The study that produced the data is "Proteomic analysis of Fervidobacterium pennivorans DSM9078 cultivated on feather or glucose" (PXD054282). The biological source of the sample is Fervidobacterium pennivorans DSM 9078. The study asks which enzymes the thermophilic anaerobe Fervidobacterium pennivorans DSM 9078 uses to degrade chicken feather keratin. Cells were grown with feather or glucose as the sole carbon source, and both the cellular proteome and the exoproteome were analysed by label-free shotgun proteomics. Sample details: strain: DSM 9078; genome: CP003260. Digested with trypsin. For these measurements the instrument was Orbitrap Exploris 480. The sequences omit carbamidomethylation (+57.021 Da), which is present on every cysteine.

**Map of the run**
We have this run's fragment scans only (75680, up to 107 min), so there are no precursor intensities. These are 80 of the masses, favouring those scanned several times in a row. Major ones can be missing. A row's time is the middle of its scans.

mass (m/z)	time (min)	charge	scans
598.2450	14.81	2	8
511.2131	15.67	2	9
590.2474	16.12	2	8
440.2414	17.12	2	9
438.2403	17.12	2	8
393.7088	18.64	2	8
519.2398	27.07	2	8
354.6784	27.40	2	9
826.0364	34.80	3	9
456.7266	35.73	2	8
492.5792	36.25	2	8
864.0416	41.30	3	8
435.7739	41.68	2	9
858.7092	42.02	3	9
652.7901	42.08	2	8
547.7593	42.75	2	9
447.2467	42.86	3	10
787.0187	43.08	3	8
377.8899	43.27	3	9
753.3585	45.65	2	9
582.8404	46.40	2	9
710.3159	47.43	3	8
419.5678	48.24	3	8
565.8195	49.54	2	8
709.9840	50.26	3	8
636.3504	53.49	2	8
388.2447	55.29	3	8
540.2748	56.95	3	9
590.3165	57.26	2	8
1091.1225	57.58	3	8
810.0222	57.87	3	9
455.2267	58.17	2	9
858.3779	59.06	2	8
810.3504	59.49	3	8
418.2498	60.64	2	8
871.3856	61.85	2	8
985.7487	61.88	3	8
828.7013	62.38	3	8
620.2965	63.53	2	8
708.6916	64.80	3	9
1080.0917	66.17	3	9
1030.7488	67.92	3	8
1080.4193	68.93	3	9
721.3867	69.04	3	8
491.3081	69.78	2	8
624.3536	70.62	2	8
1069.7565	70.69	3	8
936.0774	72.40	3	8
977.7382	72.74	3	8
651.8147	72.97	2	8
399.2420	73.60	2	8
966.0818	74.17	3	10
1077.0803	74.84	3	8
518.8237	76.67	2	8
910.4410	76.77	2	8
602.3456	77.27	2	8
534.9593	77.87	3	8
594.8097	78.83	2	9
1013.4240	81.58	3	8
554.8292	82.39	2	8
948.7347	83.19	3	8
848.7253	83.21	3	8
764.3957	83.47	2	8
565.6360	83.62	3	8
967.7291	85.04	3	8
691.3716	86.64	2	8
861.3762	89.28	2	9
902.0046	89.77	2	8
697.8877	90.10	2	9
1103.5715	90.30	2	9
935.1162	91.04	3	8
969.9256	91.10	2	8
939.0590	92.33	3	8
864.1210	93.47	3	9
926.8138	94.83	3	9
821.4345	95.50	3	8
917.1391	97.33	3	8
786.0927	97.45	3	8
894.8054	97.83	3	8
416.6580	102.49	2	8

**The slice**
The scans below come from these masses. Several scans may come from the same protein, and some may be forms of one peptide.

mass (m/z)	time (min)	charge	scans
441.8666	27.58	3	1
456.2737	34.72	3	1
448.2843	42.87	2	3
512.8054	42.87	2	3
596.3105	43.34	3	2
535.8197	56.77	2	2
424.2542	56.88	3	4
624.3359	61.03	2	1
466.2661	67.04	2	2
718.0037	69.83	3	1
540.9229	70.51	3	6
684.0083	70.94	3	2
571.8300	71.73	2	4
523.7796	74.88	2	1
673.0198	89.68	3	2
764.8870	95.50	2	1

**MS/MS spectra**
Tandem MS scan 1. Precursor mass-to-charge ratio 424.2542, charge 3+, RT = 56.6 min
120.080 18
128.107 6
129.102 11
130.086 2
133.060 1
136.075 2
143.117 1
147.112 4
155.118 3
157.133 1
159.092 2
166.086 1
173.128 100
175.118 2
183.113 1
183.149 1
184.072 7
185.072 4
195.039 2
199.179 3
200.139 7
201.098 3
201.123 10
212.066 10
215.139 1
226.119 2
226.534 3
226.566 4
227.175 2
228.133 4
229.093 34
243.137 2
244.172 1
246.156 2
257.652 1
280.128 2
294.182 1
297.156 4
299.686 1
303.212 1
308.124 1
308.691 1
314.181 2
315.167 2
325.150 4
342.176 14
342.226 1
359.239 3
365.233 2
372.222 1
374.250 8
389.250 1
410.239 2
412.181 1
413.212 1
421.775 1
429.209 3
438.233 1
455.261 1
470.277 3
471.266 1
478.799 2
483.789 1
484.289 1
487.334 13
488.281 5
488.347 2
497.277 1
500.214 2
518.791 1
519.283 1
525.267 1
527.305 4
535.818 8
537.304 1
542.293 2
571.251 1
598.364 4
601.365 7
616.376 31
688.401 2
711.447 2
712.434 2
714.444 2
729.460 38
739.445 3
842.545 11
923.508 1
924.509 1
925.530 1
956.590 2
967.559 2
Leading candidate: SINNILEIARK
Reliability: 0.99
Protein: Ferritin (Ferpe_0764, H9UBI8)
Identified fragments:
129.102: y1-H2O
130.086: y1-NH3
147.112: y1
173.128: a2
183.113: b2-H2O
199.179: IL-CO internal
200.139: IN-CO internal
201.098: NN-CO internal
201.123: b2
227.175: IL internal
228.133: IN internal
229.093: NN internal
244.172: y4 2+
297.156: b3-H2O
299.686: y5-H2O 2+
303.212: y2
308.691: y5 2+
315.167: b3
342.176: INN internal
365.233: y6 2+
374.250: y3
412.181: b4-NH3
421.775: y7 2+
429.209: b4
455.261: INNI internal
470.277: y8-NH3 2+
478.799: y8 2+
487.334: y4
525.267: b5-NH3
527.305: y9-NH3 2+
535.818: y9 2+
542.293: b5
598.364: y5-H2O
616.376: y5
711.447: y6-H2O
712.434: y6-NH3
729.460: y6
842.545: y7
956.590: y8

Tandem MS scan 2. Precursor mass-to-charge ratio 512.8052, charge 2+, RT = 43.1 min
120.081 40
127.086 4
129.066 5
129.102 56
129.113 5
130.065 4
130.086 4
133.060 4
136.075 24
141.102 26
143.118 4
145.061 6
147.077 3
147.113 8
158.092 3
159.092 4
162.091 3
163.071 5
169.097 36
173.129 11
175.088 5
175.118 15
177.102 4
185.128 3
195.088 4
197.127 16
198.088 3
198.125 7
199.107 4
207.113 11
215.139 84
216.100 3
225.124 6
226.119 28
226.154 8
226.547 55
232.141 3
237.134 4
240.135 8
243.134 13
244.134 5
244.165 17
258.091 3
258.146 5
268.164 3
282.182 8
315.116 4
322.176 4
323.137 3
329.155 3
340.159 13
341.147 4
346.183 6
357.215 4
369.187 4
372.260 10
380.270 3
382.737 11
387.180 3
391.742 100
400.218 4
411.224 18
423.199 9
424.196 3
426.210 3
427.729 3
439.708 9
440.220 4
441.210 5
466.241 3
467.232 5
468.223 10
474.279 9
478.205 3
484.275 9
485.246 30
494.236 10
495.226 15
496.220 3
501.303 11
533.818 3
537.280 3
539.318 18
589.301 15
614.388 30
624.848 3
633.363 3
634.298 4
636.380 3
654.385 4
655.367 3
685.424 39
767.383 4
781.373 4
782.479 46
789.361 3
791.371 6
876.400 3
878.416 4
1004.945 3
Leading candidate: ELPALEKPK
Reliability: 0.99
Protein: Ferritin (Ferpe_0764, H9UBI8)
Identified fragments:
129.102: y1-H2O
130.086: y1-NH3
147.113: y1
215.139: a2
225.124: b2-H2O
226.154: y2-H2O
243.134: b2
244.165: y2
282.182: LPA internal
322.176: b3-H2O
372.260: y3
382.737: y7-H2O 2+
391.742: y7 2+
411.224: b4
484.275: y4-NH3
501.303: y4
539.318: PALEK internal
614.388: y5
685.424: y6
782.479: y7

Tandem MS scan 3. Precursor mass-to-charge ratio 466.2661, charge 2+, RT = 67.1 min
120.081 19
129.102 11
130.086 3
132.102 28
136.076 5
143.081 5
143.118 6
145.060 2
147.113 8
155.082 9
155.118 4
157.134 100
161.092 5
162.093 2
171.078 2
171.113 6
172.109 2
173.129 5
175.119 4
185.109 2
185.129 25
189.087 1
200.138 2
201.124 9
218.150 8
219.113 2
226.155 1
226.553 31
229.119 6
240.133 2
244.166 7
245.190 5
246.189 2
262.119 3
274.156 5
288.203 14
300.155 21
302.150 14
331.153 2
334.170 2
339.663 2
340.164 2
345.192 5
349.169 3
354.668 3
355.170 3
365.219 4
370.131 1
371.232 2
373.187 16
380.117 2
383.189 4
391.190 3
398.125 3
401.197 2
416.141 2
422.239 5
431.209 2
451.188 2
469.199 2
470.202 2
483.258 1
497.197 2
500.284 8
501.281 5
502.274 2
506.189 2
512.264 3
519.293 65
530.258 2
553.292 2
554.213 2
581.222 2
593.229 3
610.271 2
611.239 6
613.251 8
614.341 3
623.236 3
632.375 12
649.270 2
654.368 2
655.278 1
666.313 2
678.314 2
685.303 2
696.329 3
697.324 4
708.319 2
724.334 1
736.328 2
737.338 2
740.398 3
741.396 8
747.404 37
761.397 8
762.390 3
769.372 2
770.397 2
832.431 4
Leading candidate: AIDLPGFAK
Reliability: 0.99
Protein: Ferritin (Ferpe_0764, H9UBI8)
Identified fragments:
120.081: immonium F
129.102: y1-H2O
130.086: y1-NH3
147.113: y1
155.082: PG internal
157.134: a2
185.129: b2
200.138: y2-H2O
201.124: y2-NH3
218.150: y2
219.113: FA internal
229.119: ID internal
300.155: b3
302.150: PGF internal
365.219: y3
373.187: PGFA internal
422.239: y4
519.293: y5
632.375: y6
747.404: y7

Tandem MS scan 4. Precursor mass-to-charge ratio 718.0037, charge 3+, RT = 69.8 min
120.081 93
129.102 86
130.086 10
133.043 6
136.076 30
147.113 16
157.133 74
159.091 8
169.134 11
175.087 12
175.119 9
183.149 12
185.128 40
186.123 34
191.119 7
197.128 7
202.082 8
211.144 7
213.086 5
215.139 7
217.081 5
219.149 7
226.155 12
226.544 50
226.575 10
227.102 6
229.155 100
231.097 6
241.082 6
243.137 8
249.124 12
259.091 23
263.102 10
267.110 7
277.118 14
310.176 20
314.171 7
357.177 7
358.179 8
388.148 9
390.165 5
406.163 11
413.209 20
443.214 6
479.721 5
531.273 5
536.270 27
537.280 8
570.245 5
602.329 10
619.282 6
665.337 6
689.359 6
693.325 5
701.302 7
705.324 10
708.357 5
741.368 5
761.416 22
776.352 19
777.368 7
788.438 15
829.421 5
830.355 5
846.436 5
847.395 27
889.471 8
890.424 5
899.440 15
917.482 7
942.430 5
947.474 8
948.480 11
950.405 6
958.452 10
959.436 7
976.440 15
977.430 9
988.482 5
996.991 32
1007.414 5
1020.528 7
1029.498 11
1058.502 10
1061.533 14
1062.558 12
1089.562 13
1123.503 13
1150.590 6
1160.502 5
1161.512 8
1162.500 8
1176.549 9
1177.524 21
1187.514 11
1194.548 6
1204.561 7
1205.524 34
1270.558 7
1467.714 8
Leading candidate: SNW(ox)KSPLEAFEAAYEHEK
Reliability: 0.70
Alternative assignments: something unlisted [0.30]
Protein: Ferritin (Ferpe_0764, H9UBI8), if the peptide is right
Identified fragments:
120.081: immonium F
129.102: y1-H2O
130.086: y1-NH3
136.076: immonium Y
147.113: y1
159.091: immonium W
202.082: b2
314.171: LEA internal
413.209: y3
479.721: y8-H2O 2+
619.282: b5
705.324: y5
776.352: y6
829.421: b7
830.355: y7-NH3
847.395: y7
958.452: b8
976.440: y8
1029.498: b9
1123.503: y9
1176.549: b10
1177.524: y10-NH3
1194.548: y10

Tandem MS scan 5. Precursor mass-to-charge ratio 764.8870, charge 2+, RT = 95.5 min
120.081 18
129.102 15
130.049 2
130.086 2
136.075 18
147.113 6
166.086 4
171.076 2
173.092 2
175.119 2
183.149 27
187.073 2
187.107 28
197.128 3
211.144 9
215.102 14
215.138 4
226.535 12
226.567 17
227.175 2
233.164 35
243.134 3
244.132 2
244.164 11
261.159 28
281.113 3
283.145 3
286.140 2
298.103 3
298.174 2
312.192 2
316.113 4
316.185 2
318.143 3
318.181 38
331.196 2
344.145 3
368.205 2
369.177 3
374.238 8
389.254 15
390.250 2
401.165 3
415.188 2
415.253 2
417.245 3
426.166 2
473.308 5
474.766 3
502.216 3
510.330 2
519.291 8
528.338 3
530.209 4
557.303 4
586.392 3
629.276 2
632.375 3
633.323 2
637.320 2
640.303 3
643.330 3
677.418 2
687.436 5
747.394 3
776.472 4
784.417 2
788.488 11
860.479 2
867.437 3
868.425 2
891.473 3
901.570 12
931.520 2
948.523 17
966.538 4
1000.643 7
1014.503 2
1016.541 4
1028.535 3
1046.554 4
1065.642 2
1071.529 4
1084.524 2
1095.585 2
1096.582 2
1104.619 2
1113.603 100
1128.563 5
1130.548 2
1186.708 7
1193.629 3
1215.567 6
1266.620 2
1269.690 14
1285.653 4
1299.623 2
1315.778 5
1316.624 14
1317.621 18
Against scan 3, the neutral mass is about 597.24 Da heavier. Recurring here: that scan's y1, y5, y6 and y7.
Leading candidate: ATYFDAIDLPGFAK
Reliability: 0.90
Protein: Ferritin (Ferpe_0764, H9UBI8)
Identified fragments:
120.081: immonium F
129.102: y1-H2O
130.086: y1-NH3
136.075: immonium Y
147.113: y1
173.092: b2
318.143: b3-H2O
519.291: y5
632.375: y6
747.394: y7
860.479: y8
931.520: y9
1028.535: y10-H2O
1046.554: y10
1193.629: y11

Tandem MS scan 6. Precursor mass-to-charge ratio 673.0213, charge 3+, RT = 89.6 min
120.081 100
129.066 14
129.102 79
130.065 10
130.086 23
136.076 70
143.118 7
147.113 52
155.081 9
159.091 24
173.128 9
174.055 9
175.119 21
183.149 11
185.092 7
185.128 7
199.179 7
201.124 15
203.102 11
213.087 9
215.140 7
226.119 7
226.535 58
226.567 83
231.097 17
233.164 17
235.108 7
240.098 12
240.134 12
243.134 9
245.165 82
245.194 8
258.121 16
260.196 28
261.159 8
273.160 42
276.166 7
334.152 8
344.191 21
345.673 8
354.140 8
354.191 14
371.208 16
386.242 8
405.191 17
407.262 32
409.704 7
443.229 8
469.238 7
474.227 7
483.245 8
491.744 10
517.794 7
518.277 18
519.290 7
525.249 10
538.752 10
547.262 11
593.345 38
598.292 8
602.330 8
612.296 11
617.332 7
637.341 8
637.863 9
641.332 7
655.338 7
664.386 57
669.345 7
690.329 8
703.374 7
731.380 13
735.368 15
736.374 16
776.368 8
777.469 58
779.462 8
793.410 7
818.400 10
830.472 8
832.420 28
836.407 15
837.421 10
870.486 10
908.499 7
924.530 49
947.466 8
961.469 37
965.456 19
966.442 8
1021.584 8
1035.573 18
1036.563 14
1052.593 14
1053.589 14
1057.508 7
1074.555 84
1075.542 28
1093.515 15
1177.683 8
Leading candidate: KEKDYATEQFLAWFIK
Reliability: 0.99
Protein: Ferritin (Ferpe_0764, H9UBI8)
Identified fragments:
120.081: immonium F
129.102: y1-H2O
130.086: y1-NH3
136.076: immonium Y
147.113: y1
159.091: immonium W
240.134: b2-H2O
260.196: y2
371.208: LAW internal
386.242: b3
405.191: AWF internal
407.262: y3
409.704: b7-H2O 2+
474.227: b8-H2O 2+
518.277: y8-NH3 2+
538.752: b9-NH3 2+
547.262: b9 2+
593.345: y4
664.386: y5
735.368: b6
777.469: y6
818.400: b7-H2O
836.407: b7
924.530: y7
965.456: b8
1035.573: y8-NH3
1052.593: y8
1053.589: y8 isotope
1093.515: b9

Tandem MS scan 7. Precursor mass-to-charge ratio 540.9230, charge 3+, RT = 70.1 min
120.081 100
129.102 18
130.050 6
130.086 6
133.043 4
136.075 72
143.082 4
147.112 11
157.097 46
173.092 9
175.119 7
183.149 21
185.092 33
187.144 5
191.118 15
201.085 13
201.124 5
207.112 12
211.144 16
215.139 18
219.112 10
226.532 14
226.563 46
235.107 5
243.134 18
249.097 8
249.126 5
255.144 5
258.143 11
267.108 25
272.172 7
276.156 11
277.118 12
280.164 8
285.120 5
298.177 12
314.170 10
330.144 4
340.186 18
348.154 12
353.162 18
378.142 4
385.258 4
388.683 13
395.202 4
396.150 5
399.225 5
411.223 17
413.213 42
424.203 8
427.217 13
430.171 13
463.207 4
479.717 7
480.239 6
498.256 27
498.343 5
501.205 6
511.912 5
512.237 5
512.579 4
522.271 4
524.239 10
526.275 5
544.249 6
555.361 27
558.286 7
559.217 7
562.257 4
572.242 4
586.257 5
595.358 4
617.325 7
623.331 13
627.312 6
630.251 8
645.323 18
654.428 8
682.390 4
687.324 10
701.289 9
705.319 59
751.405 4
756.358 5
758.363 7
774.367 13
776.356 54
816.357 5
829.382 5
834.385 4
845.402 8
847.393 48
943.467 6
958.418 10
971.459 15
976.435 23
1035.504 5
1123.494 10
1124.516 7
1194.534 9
Leading candidate: SPLEAFEAAYEHEK
Reliability: 0.98
Protein: Ferritin (Ferpe_0764, H9UBI8)
Identified fragments:
120.081: immonium F
129.102: y1-H2O
130.086: y1-NH3
136.075: immonium Y
143.082: AA internal
147.112: y1
157.097: a2
173.092: EA-CO internal
183.149: PL-CO internal
185.092: b2
191.118: AF-CO internal
201.085: EA internal
207.112: y3 2+
211.144: PL internal
215.139: LE-CO internal
219.112: AF internal
235.107: AY internal
243.134: LE internal
249.097: EH-H2O internal
258.143: y2-H2O
267.108: EH internal
276.156: y2
277.118: FE internal
280.164: b3-H2O
298.177: b3
314.170: LEA internal
330.144: EAF-H2O internal
340.186: PLE internal
348.154: EAF internal
353.162: y5 2+
378.142: EHE-H2O internal
388.683: y6 2+
395.202: y3-H2O
396.150: EHE internal
399.225: a4
411.223: PLEA internal
413.213: y3
424.203: y7 2+
427.217: b4
430.171: YEH internal
479.717: y8-H2O 2+
480.239: b5-H2O
498.256: b5
501.205: AYEH internal
511.912: y13 3+
524.239: y4-H2O
559.217: YEHE internal
562.257: y9 2+
617.325: a6
627.312: b6-H2O
645.323: b6
705.319: y5
756.358: b7-H2O
758.363: y13-H2O 2+
774.367: b7
776.356: y6
829.382: y7-H2O
845.402: b8
847.393: y7
958.418: y8-H2O
976.435: y8
1123.494: y9
1194.534: y10

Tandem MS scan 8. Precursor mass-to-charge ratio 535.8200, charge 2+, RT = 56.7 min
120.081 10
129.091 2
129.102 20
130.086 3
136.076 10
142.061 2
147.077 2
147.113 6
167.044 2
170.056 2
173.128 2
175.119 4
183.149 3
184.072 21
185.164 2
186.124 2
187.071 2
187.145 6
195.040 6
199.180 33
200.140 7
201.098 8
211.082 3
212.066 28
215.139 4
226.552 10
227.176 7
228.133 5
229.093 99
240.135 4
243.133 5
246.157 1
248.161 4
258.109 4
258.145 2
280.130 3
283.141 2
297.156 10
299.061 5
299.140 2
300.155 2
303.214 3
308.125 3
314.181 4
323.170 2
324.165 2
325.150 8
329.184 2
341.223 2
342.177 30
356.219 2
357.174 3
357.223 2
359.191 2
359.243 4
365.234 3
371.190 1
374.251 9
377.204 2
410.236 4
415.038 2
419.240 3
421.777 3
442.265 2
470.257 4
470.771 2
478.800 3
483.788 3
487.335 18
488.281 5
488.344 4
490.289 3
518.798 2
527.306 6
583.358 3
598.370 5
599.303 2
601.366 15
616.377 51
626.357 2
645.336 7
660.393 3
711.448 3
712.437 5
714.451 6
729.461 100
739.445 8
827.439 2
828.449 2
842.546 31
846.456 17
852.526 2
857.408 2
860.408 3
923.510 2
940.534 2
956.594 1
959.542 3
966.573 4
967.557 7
Relative to scan 1, the neutral mass is about 200.12 Da lighter. Recurring here: scan 1's y4, y5, y6, y6 2+, y7, y7 2+, y8 and y8 2+. Moved by the same mass: that scan's b4 to 229.093 (b2 here), b5 to 342.177 (b3 here).
Leading candidate: NNILEIARK
Reliability: 0.99
Protein: Ferritin (Ferpe_0764, H9UBI8)
Identified fragments:
129.102: y1-H2O
130.086: y1-NH3
147.113: y1
199.180: IL-CO internal
200.140: NI-CO internal
201.098: a2
211.082: b2-H2O
212.066: b2-NH3
215.139: LE-CO internal
227.176: IL internal
228.133: NI internal
229.093: b2
243.133: LE internal
303.214: y2
314.181: a3
324.165: b3-H2O
325.150: b3-NH3
342.177: b3
356.219: ILE internal
357.223: y3-NH3
365.234: y6 2+
374.251: y3
421.777: y7 2+
470.257: NILE internal
478.800: y8 2+
487.335: y4
527.306: p-NH3 2+
598.370: y5-H2O
616.377: y5
711.448: y6-H2O
712.437: y6-NH3
729.461: y6
842.546: y7
956.594: y8

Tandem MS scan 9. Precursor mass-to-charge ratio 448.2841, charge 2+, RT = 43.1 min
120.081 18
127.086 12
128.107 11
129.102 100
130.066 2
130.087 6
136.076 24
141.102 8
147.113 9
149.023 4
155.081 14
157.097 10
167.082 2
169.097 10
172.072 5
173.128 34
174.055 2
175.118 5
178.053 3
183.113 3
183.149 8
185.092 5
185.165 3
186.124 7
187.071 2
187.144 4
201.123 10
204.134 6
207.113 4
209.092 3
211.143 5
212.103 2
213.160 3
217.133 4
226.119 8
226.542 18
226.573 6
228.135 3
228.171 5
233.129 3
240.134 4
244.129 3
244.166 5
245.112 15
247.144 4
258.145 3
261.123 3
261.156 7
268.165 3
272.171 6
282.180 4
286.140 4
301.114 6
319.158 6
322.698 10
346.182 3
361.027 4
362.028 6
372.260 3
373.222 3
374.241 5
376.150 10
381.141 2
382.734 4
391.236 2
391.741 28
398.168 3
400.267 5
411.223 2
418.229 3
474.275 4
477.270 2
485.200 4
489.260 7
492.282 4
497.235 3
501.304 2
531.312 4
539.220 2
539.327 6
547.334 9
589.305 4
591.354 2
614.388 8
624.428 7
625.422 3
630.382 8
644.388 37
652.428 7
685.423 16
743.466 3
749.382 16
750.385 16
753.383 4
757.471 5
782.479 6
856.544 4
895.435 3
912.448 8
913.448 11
Relative to scan 2, the neutral mass is about 129.04 Da lighter. The peaks in common include that scan's y1, y2, y3, y4, y5, y6, y7 and y7 2+. Moved by the same mass: that scan's b4 to 282.180 (b3 here).
Leading candidate: LPALEKPK
Reliability: 0.90
Protein: Ferritin (Ferpe_0764, H9UBI8)
Identified fragments:
129.102: y1-H2O
130.087: y1-NH3
147.113: y1
183.149: a2
211.143: b2
244.166: y2
282.180: b3
372.260: y3
382.734: y7-H2O 2+
391.741: y7 2+
501.304: y4
614.388: y5
685.423: y6
782.479: y7

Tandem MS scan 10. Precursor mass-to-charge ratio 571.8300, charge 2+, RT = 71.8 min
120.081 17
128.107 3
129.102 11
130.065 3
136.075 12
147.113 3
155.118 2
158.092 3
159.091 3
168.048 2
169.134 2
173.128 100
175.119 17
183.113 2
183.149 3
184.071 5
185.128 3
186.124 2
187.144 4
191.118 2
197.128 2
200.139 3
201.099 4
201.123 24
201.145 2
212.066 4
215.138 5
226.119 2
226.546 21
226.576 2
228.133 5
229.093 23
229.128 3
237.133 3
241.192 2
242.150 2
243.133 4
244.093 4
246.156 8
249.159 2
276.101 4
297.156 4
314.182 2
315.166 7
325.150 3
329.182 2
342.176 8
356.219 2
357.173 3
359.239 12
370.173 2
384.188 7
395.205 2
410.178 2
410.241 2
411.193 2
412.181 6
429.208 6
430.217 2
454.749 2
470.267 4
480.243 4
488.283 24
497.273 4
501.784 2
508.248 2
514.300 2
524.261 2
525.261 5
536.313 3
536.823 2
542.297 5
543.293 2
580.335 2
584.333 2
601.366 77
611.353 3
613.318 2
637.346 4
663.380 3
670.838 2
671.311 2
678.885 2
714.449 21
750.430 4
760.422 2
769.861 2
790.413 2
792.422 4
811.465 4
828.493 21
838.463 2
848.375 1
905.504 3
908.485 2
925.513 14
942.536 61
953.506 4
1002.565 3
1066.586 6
Compared with scan 1, the neutral mass is about 128.10 Da lighter. Shared peaks include that scan's b2, b3, b4 and b5. Moved by the same mass: scan 1's y2 to 175.119 (y1 here), y3 to 246.156 (y2 here), y4 to 359.239 (y3 here), y5 to 488.283 (y4 here), y6 to 601.366 (y5 here).
Leading candidate: SINNILEIAR
Reliability: 0.99
Protein: Ferritin (Ferpe_0764, H9UBI8)
Identified fragments:
158.092: y1-NH3
173.128: a2
175.119: y1
183.113: b2-H2O
185.128: IA internal
200.139: IN-CO internal
201.099: NN-CO internal
201.123: b2
215.138: LE-CO internal
228.133: IN internal
229.093: NN internal
229.128: y2-NH3
243.133: LE internal
246.156: y2
297.156: b3-H2O
315.166: b3
342.176: INN internal
356.219: ILE internal
359.239: y3
412.181: b4-NH3
429.208: b4
470.267: y4-H2O
488.283: y4
514.300: a5
525.261: b5-NH3
542.297: b5
601.366: y5
714.449: y6
811.465: y7-NH3
828.493: y7
925.513: y8-NH3
942.536: y8

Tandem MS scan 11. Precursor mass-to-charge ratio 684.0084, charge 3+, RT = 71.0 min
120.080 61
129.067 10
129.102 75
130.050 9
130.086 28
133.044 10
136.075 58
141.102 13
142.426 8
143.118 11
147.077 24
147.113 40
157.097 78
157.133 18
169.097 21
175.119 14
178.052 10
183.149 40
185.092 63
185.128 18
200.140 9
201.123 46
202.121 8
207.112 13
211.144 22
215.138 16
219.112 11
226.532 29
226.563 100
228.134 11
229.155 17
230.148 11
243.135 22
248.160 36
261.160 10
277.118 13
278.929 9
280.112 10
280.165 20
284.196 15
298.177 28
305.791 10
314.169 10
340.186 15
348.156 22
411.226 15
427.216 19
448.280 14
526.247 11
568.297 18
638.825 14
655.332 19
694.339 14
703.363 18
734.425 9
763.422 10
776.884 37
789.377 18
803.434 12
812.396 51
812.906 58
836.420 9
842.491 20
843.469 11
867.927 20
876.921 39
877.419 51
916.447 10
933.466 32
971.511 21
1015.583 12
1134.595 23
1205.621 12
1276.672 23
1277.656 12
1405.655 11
Against scan 7, this peptide measures about 429.26 Da heavier. Shared peaks include that scan's b2, b3, b4 and y1. Shifted by that mass, divided by the ion's charge: scan 7's y5 to 1134.595 (y9 here), y6 to 1205.621 (y10 here), y7 to 1276.672 (y11 here), y7 2+ to 638.825 (y11 2+ here), y9 2+ to 776.884 (y13 2+ here).
Leading candidate: SPLEAFEAAYEHEKSITK
Reliability: 0.99
Protein: Ferritin (Ferpe_0764, H9UBI8)
Identified fragments:
120.080: immonium F
129.102: y1-H2O
130.086: y1-NH3
136.075: immonium Y
147.113: y1
157.097: a2
183.149: PL-CO internal
185.092: b2
201.123: SI internal
211.144: PL internal
215.138: IT internal
219.112: AF internal
230.148: y2-H2O
243.135: LE internal
248.160: y2
277.118: FE internal
280.165: b3-H2O
298.177: b3
314.169: LEA internal
340.186: PLE internal
348.156: EAF internal
411.226: PLEA internal
427.216: b4
448.280: y4
638.825: y11 2+
694.339: y12-H2O 2+
703.363: y12 2+
776.884: y13 2+
812.396: y14 2+
867.927: y15-H2O 2+
876.921: y15 2+
877.419: y15 2+ isotope
916.447: b9
933.466: y16 2+
971.511: y8
1134.595: y9
1205.621: y10
1276.672: y11

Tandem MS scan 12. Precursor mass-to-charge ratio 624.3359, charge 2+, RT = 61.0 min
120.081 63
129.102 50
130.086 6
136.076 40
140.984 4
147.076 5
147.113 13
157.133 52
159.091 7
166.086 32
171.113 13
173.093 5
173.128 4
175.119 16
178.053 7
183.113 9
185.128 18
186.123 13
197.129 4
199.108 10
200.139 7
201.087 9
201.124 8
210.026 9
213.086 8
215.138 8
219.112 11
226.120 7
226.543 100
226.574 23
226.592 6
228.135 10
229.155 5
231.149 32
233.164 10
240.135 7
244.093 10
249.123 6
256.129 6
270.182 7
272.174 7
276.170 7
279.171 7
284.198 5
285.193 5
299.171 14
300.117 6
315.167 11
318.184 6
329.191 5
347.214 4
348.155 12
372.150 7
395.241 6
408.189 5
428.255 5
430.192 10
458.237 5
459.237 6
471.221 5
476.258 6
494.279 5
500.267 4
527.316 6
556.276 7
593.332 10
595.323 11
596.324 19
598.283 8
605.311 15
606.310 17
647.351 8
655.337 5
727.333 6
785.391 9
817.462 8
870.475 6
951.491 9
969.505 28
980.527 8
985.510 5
Leading candidate: ALNEQVGKEIF
Reliability: 0.99
Protein: Ferritin (Ferpe_0764, H9UBI8)
Identified fragments:
120.081: immonium F
157.133: a2
166.086: y1
185.128: b2
279.171: y2
285.193: VGK internal
299.171: b3
315.167: GKE internal
372.150: NEQ internal
471.221: NEQV internal
556.276: b5
593.332: y5
655.337: b6
951.491: b9-H2O
969.505: b9

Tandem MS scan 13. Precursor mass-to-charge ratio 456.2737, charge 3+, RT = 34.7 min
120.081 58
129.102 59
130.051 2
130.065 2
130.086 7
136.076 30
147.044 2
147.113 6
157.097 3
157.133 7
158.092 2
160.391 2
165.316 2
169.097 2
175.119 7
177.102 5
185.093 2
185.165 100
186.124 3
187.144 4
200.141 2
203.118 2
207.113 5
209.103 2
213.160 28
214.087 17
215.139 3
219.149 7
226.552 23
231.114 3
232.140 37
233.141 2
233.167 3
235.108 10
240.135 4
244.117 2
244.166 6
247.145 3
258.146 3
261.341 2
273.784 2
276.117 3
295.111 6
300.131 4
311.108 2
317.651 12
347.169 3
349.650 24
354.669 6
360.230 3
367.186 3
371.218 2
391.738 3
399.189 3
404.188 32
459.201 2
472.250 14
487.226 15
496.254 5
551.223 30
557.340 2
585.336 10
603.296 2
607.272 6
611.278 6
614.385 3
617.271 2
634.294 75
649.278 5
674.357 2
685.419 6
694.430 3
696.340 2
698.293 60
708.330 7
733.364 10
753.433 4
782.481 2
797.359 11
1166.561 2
Relative to scan 2, the neutral mass is about 342.20 Da heavier. The peaks in common include scan 2's y1, y2, y5, y6, y7 and y7 2+. Shifted by that mass: scan 2's b2 to 585.336 (b5 here), b4 to 753.433 (b7 here).
Leading candidate: SRVELPALEKPK
Reliability: 0.75
Alternative assignments: something unlisted [0.25]
Protein: Ferritin (Ferpe_0764, H9UBI8), if the peptide is right
Identified fragments:
129.102: y1-H2O
130.086: y1-NH3
147.113: y1
244.166: y2
391.738: y7 2+
472.250: b4
557.340: a5
585.336: b5
614.385: y5
685.419: y6
753.433: b7
782.481: y7

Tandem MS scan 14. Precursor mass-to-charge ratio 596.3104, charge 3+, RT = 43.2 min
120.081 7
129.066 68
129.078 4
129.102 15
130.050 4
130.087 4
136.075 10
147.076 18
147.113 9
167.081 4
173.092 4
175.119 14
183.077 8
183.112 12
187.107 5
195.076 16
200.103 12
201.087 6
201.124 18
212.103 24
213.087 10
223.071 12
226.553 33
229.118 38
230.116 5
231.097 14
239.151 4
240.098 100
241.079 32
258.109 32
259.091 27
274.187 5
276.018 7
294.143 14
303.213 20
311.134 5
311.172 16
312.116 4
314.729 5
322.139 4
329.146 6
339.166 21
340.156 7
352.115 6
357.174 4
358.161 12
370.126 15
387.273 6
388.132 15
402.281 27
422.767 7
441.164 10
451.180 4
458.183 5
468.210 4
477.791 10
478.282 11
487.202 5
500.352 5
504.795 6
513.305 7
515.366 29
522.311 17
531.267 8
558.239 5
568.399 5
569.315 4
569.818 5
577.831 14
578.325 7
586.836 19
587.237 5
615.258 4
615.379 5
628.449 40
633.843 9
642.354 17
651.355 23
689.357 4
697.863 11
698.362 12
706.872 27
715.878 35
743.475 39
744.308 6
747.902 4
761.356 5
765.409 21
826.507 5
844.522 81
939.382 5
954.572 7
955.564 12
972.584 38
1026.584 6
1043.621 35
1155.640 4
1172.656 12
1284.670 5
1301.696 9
Leading candidate: EQVEEEAQTDLIVRK
Reliability: 0.99
Protein: Ferritin (Ferpe_0764, H9UBI8)
Identified fragments:
129.102: y1-H2O
130.087: y1-NH3
147.113: y1
173.092: EA-CO internal
183.077: EA-H2O internal
200.103: AQ internal
201.087: EA internal
201.124: VE-CO internal
229.118: VE internal
230.116: a2
231.097: EE-CO internal
240.098: b2-H2O
241.079: b2-NH3
258.109: b2
259.091: EE internal
303.213: y2
311.134: EAQ-H2O internal
314.729: y5 2+
329.146: EAQ internal
339.166: b3-H2O
340.156: b3-NH3
357.174: b3
358.161: VEE internal
370.126: EEE-H2O internal
388.132: EEE internal
402.281: y3
422.767: y7 2+
468.210: b4-H2O
477.791: y8-H2O 2+
478.282: y8-NH3 2+
487.202: VEEE internal
513.305: y9-H2O 2+
515.366: y4
522.311: y9 2+
577.831: y10-H2O 2+
578.325: y10-NH3 2+
586.836: y10 2+
615.258: b5
628.449: y5
642.354: y11-H2O 2+
651.355: y11 2+
706.872: y12-H2O 2+
715.878: y12 2+
743.475: y6
744.308: b6
765.409: y13 2+
826.507: y7-H2O
844.522: y7
954.572: y8-H2O
955.564: y8-NH3
972.584: y8
1026.584: y9-NH3
1043.621: y9
1155.640: y10-NH3
1172.656: y10
1284.670: y11-NH3
1301.696: y11

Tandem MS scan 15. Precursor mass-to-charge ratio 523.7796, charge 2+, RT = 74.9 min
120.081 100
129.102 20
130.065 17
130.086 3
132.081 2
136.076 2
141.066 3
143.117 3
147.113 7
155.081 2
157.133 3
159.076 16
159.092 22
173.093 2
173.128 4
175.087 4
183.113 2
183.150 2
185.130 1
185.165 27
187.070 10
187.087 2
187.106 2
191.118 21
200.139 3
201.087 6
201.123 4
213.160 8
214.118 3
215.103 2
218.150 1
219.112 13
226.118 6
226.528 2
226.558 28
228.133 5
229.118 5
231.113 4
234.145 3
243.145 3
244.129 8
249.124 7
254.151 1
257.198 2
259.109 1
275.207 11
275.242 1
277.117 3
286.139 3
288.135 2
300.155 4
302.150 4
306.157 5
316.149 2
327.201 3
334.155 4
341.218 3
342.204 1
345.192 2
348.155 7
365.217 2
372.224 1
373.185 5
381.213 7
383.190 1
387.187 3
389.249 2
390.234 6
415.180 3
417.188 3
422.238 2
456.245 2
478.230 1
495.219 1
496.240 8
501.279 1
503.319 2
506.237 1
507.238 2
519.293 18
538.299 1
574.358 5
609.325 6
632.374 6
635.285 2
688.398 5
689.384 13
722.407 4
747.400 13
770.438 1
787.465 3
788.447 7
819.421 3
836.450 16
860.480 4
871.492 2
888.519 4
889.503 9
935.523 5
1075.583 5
Relative to scan 3, the neutral mass is about 115.03 Da heavier. Shared peaks include that scan's y1, y2, y3, y4, y5, y6 and y7. Moved by the same mass: scan 3's b2 to 300.155 (b3 here), b3 to 415.180 (b4 here).
Leading candidate: DAIDLPGFAK
Reliability: 0.99
Protein: Ferritin (Ferpe_0764, H9UBI8)
Identified fragments:
120.081: immonium F
129.102: y1-H2O
130.086: y1-NH3
147.113: y1
159.076: a2
187.070: b2
200.139: y2-H2O
201.123: y2-NH3
218.150: y2
300.155: b3
302.150: PGF internal
342.204: IDL internal
365.217: y3
373.185: PGFA internal
383.190: DLPG internal
387.187: a4
415.180: b4
422.238: y4
519.293: y5
632.374: y6
747.400: y7
860.480: y8

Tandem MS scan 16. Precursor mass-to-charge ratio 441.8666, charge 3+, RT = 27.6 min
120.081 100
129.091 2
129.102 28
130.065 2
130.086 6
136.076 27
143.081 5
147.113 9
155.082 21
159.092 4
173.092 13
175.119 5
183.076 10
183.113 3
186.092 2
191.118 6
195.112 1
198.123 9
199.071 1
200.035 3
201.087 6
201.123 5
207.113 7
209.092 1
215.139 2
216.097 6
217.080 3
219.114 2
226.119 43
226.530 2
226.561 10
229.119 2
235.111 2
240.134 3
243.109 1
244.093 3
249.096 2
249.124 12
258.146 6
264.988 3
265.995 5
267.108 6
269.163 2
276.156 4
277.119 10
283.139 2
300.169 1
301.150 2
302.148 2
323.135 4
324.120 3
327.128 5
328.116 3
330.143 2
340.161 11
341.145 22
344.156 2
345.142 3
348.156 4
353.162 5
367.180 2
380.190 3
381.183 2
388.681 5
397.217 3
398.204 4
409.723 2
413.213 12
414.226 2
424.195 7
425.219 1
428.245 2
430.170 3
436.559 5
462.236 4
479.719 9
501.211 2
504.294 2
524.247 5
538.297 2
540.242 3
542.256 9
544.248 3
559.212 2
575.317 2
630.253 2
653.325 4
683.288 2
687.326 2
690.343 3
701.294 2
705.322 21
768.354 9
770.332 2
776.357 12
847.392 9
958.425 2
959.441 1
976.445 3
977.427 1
Compared with scan 7, this peptide measures about 297.17 Da lighter. Shared peaks include scan 7's y3 2+, y5, y5 2+, y6, y6 2+, y7, y7 2+ and y8. Shifted by that mass: that scan's b5 to 201.087 (b2 here), b6 to 348.156 (b3 here).
Leading candidate: EAFEAAYEHEK
Reliability: 0.99
Protein: Ferritin (Ferpe_0764, H9UBI8)
Identified fragments:
120.081: immonium F
129.102: y1-H2O
130.086: y1-NH3
136.076: immonium Y
143.081: AA internal
147.113: y1
173.092: a2
183.076: b2-H2O
191.118: AF-CO internal
201.087: b2
207.113: y3 2+
219.114: AF internal
249.096: EH-H2O internal
249.124: FE-CO internal
258.146: y2-H2O
267.108: EH internal
276.156: y2
277.119: FE internal
330.143: b3-H2O
344.156: y5-H2O 2+
348.156: b3
353.162: y5 2+
388.681: y6 2+
413.213: y3
424.195: y7 2+
430.170: YEH internal
479.719: y8-H2O 2+
501.211: AYEH internal
524.247: y4-H2O
542.256: y4
559.212: YEHE internal
705.322: y5
776.357: y6
847.392: y7
958.425: y8-H2O
976.445: y8

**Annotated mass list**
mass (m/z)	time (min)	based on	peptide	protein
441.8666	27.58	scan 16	EAFEAAYEHEK	Ferritin (H9UBI8)
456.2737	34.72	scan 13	SRVELPALEKPK (uncertain)	Ferritin (H9UBI8), if the peptide is right
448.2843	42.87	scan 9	LPALEKPK	Ferritin (H9UBI8)
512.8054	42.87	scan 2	ELPALEKPK	Ferritin (H9UBI8)
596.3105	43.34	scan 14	EQVEEEAQTDLIVRK	Ferritin (H9UBI8)
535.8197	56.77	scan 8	NNILEIARK	Ferritin (H9UBI8)
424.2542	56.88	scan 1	SINNILEIARK	Ferritin (H9UBI8)
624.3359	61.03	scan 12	ALNEQVGKEIF	Ferritin (H9UBI8)
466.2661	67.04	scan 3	AIDLPGFAK	Ferritin (H9UBI8)
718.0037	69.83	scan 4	SNW(ox)KSPLEAFEAAYEHEK (uncertain)	Ferritin (H9UBI8), if the peptide is right
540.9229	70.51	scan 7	SPLEAFEAAYEHEK	Ferritin (H9UBI8)
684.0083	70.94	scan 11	SPLEAFEAAYEHEKSITK	Ferritin (H9UBI8)
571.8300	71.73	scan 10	SINNILEIAR	Ferritin (H9UBI8)
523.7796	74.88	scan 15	DAIDLPGFAK	Ferritin (H9UBI8)
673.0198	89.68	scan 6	KEKDYATEQFLAWFIK	Ferritin (H9UBI8)
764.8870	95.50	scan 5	ATYFDAIDLPGFAK	Ferritin (H9UBI8)

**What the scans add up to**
- Scans 1, 2, 3, 5, 6, 7, 8, 9, 10, 11, 12, 14, 15 and 16: 14 peptides of Ferritin (Ferpe_0764, H9UBI8). These scans cover residues 8-18, 27-40, 68-76 and 81-139 of its 161 residues. Scans 4 and 13 may belong here too.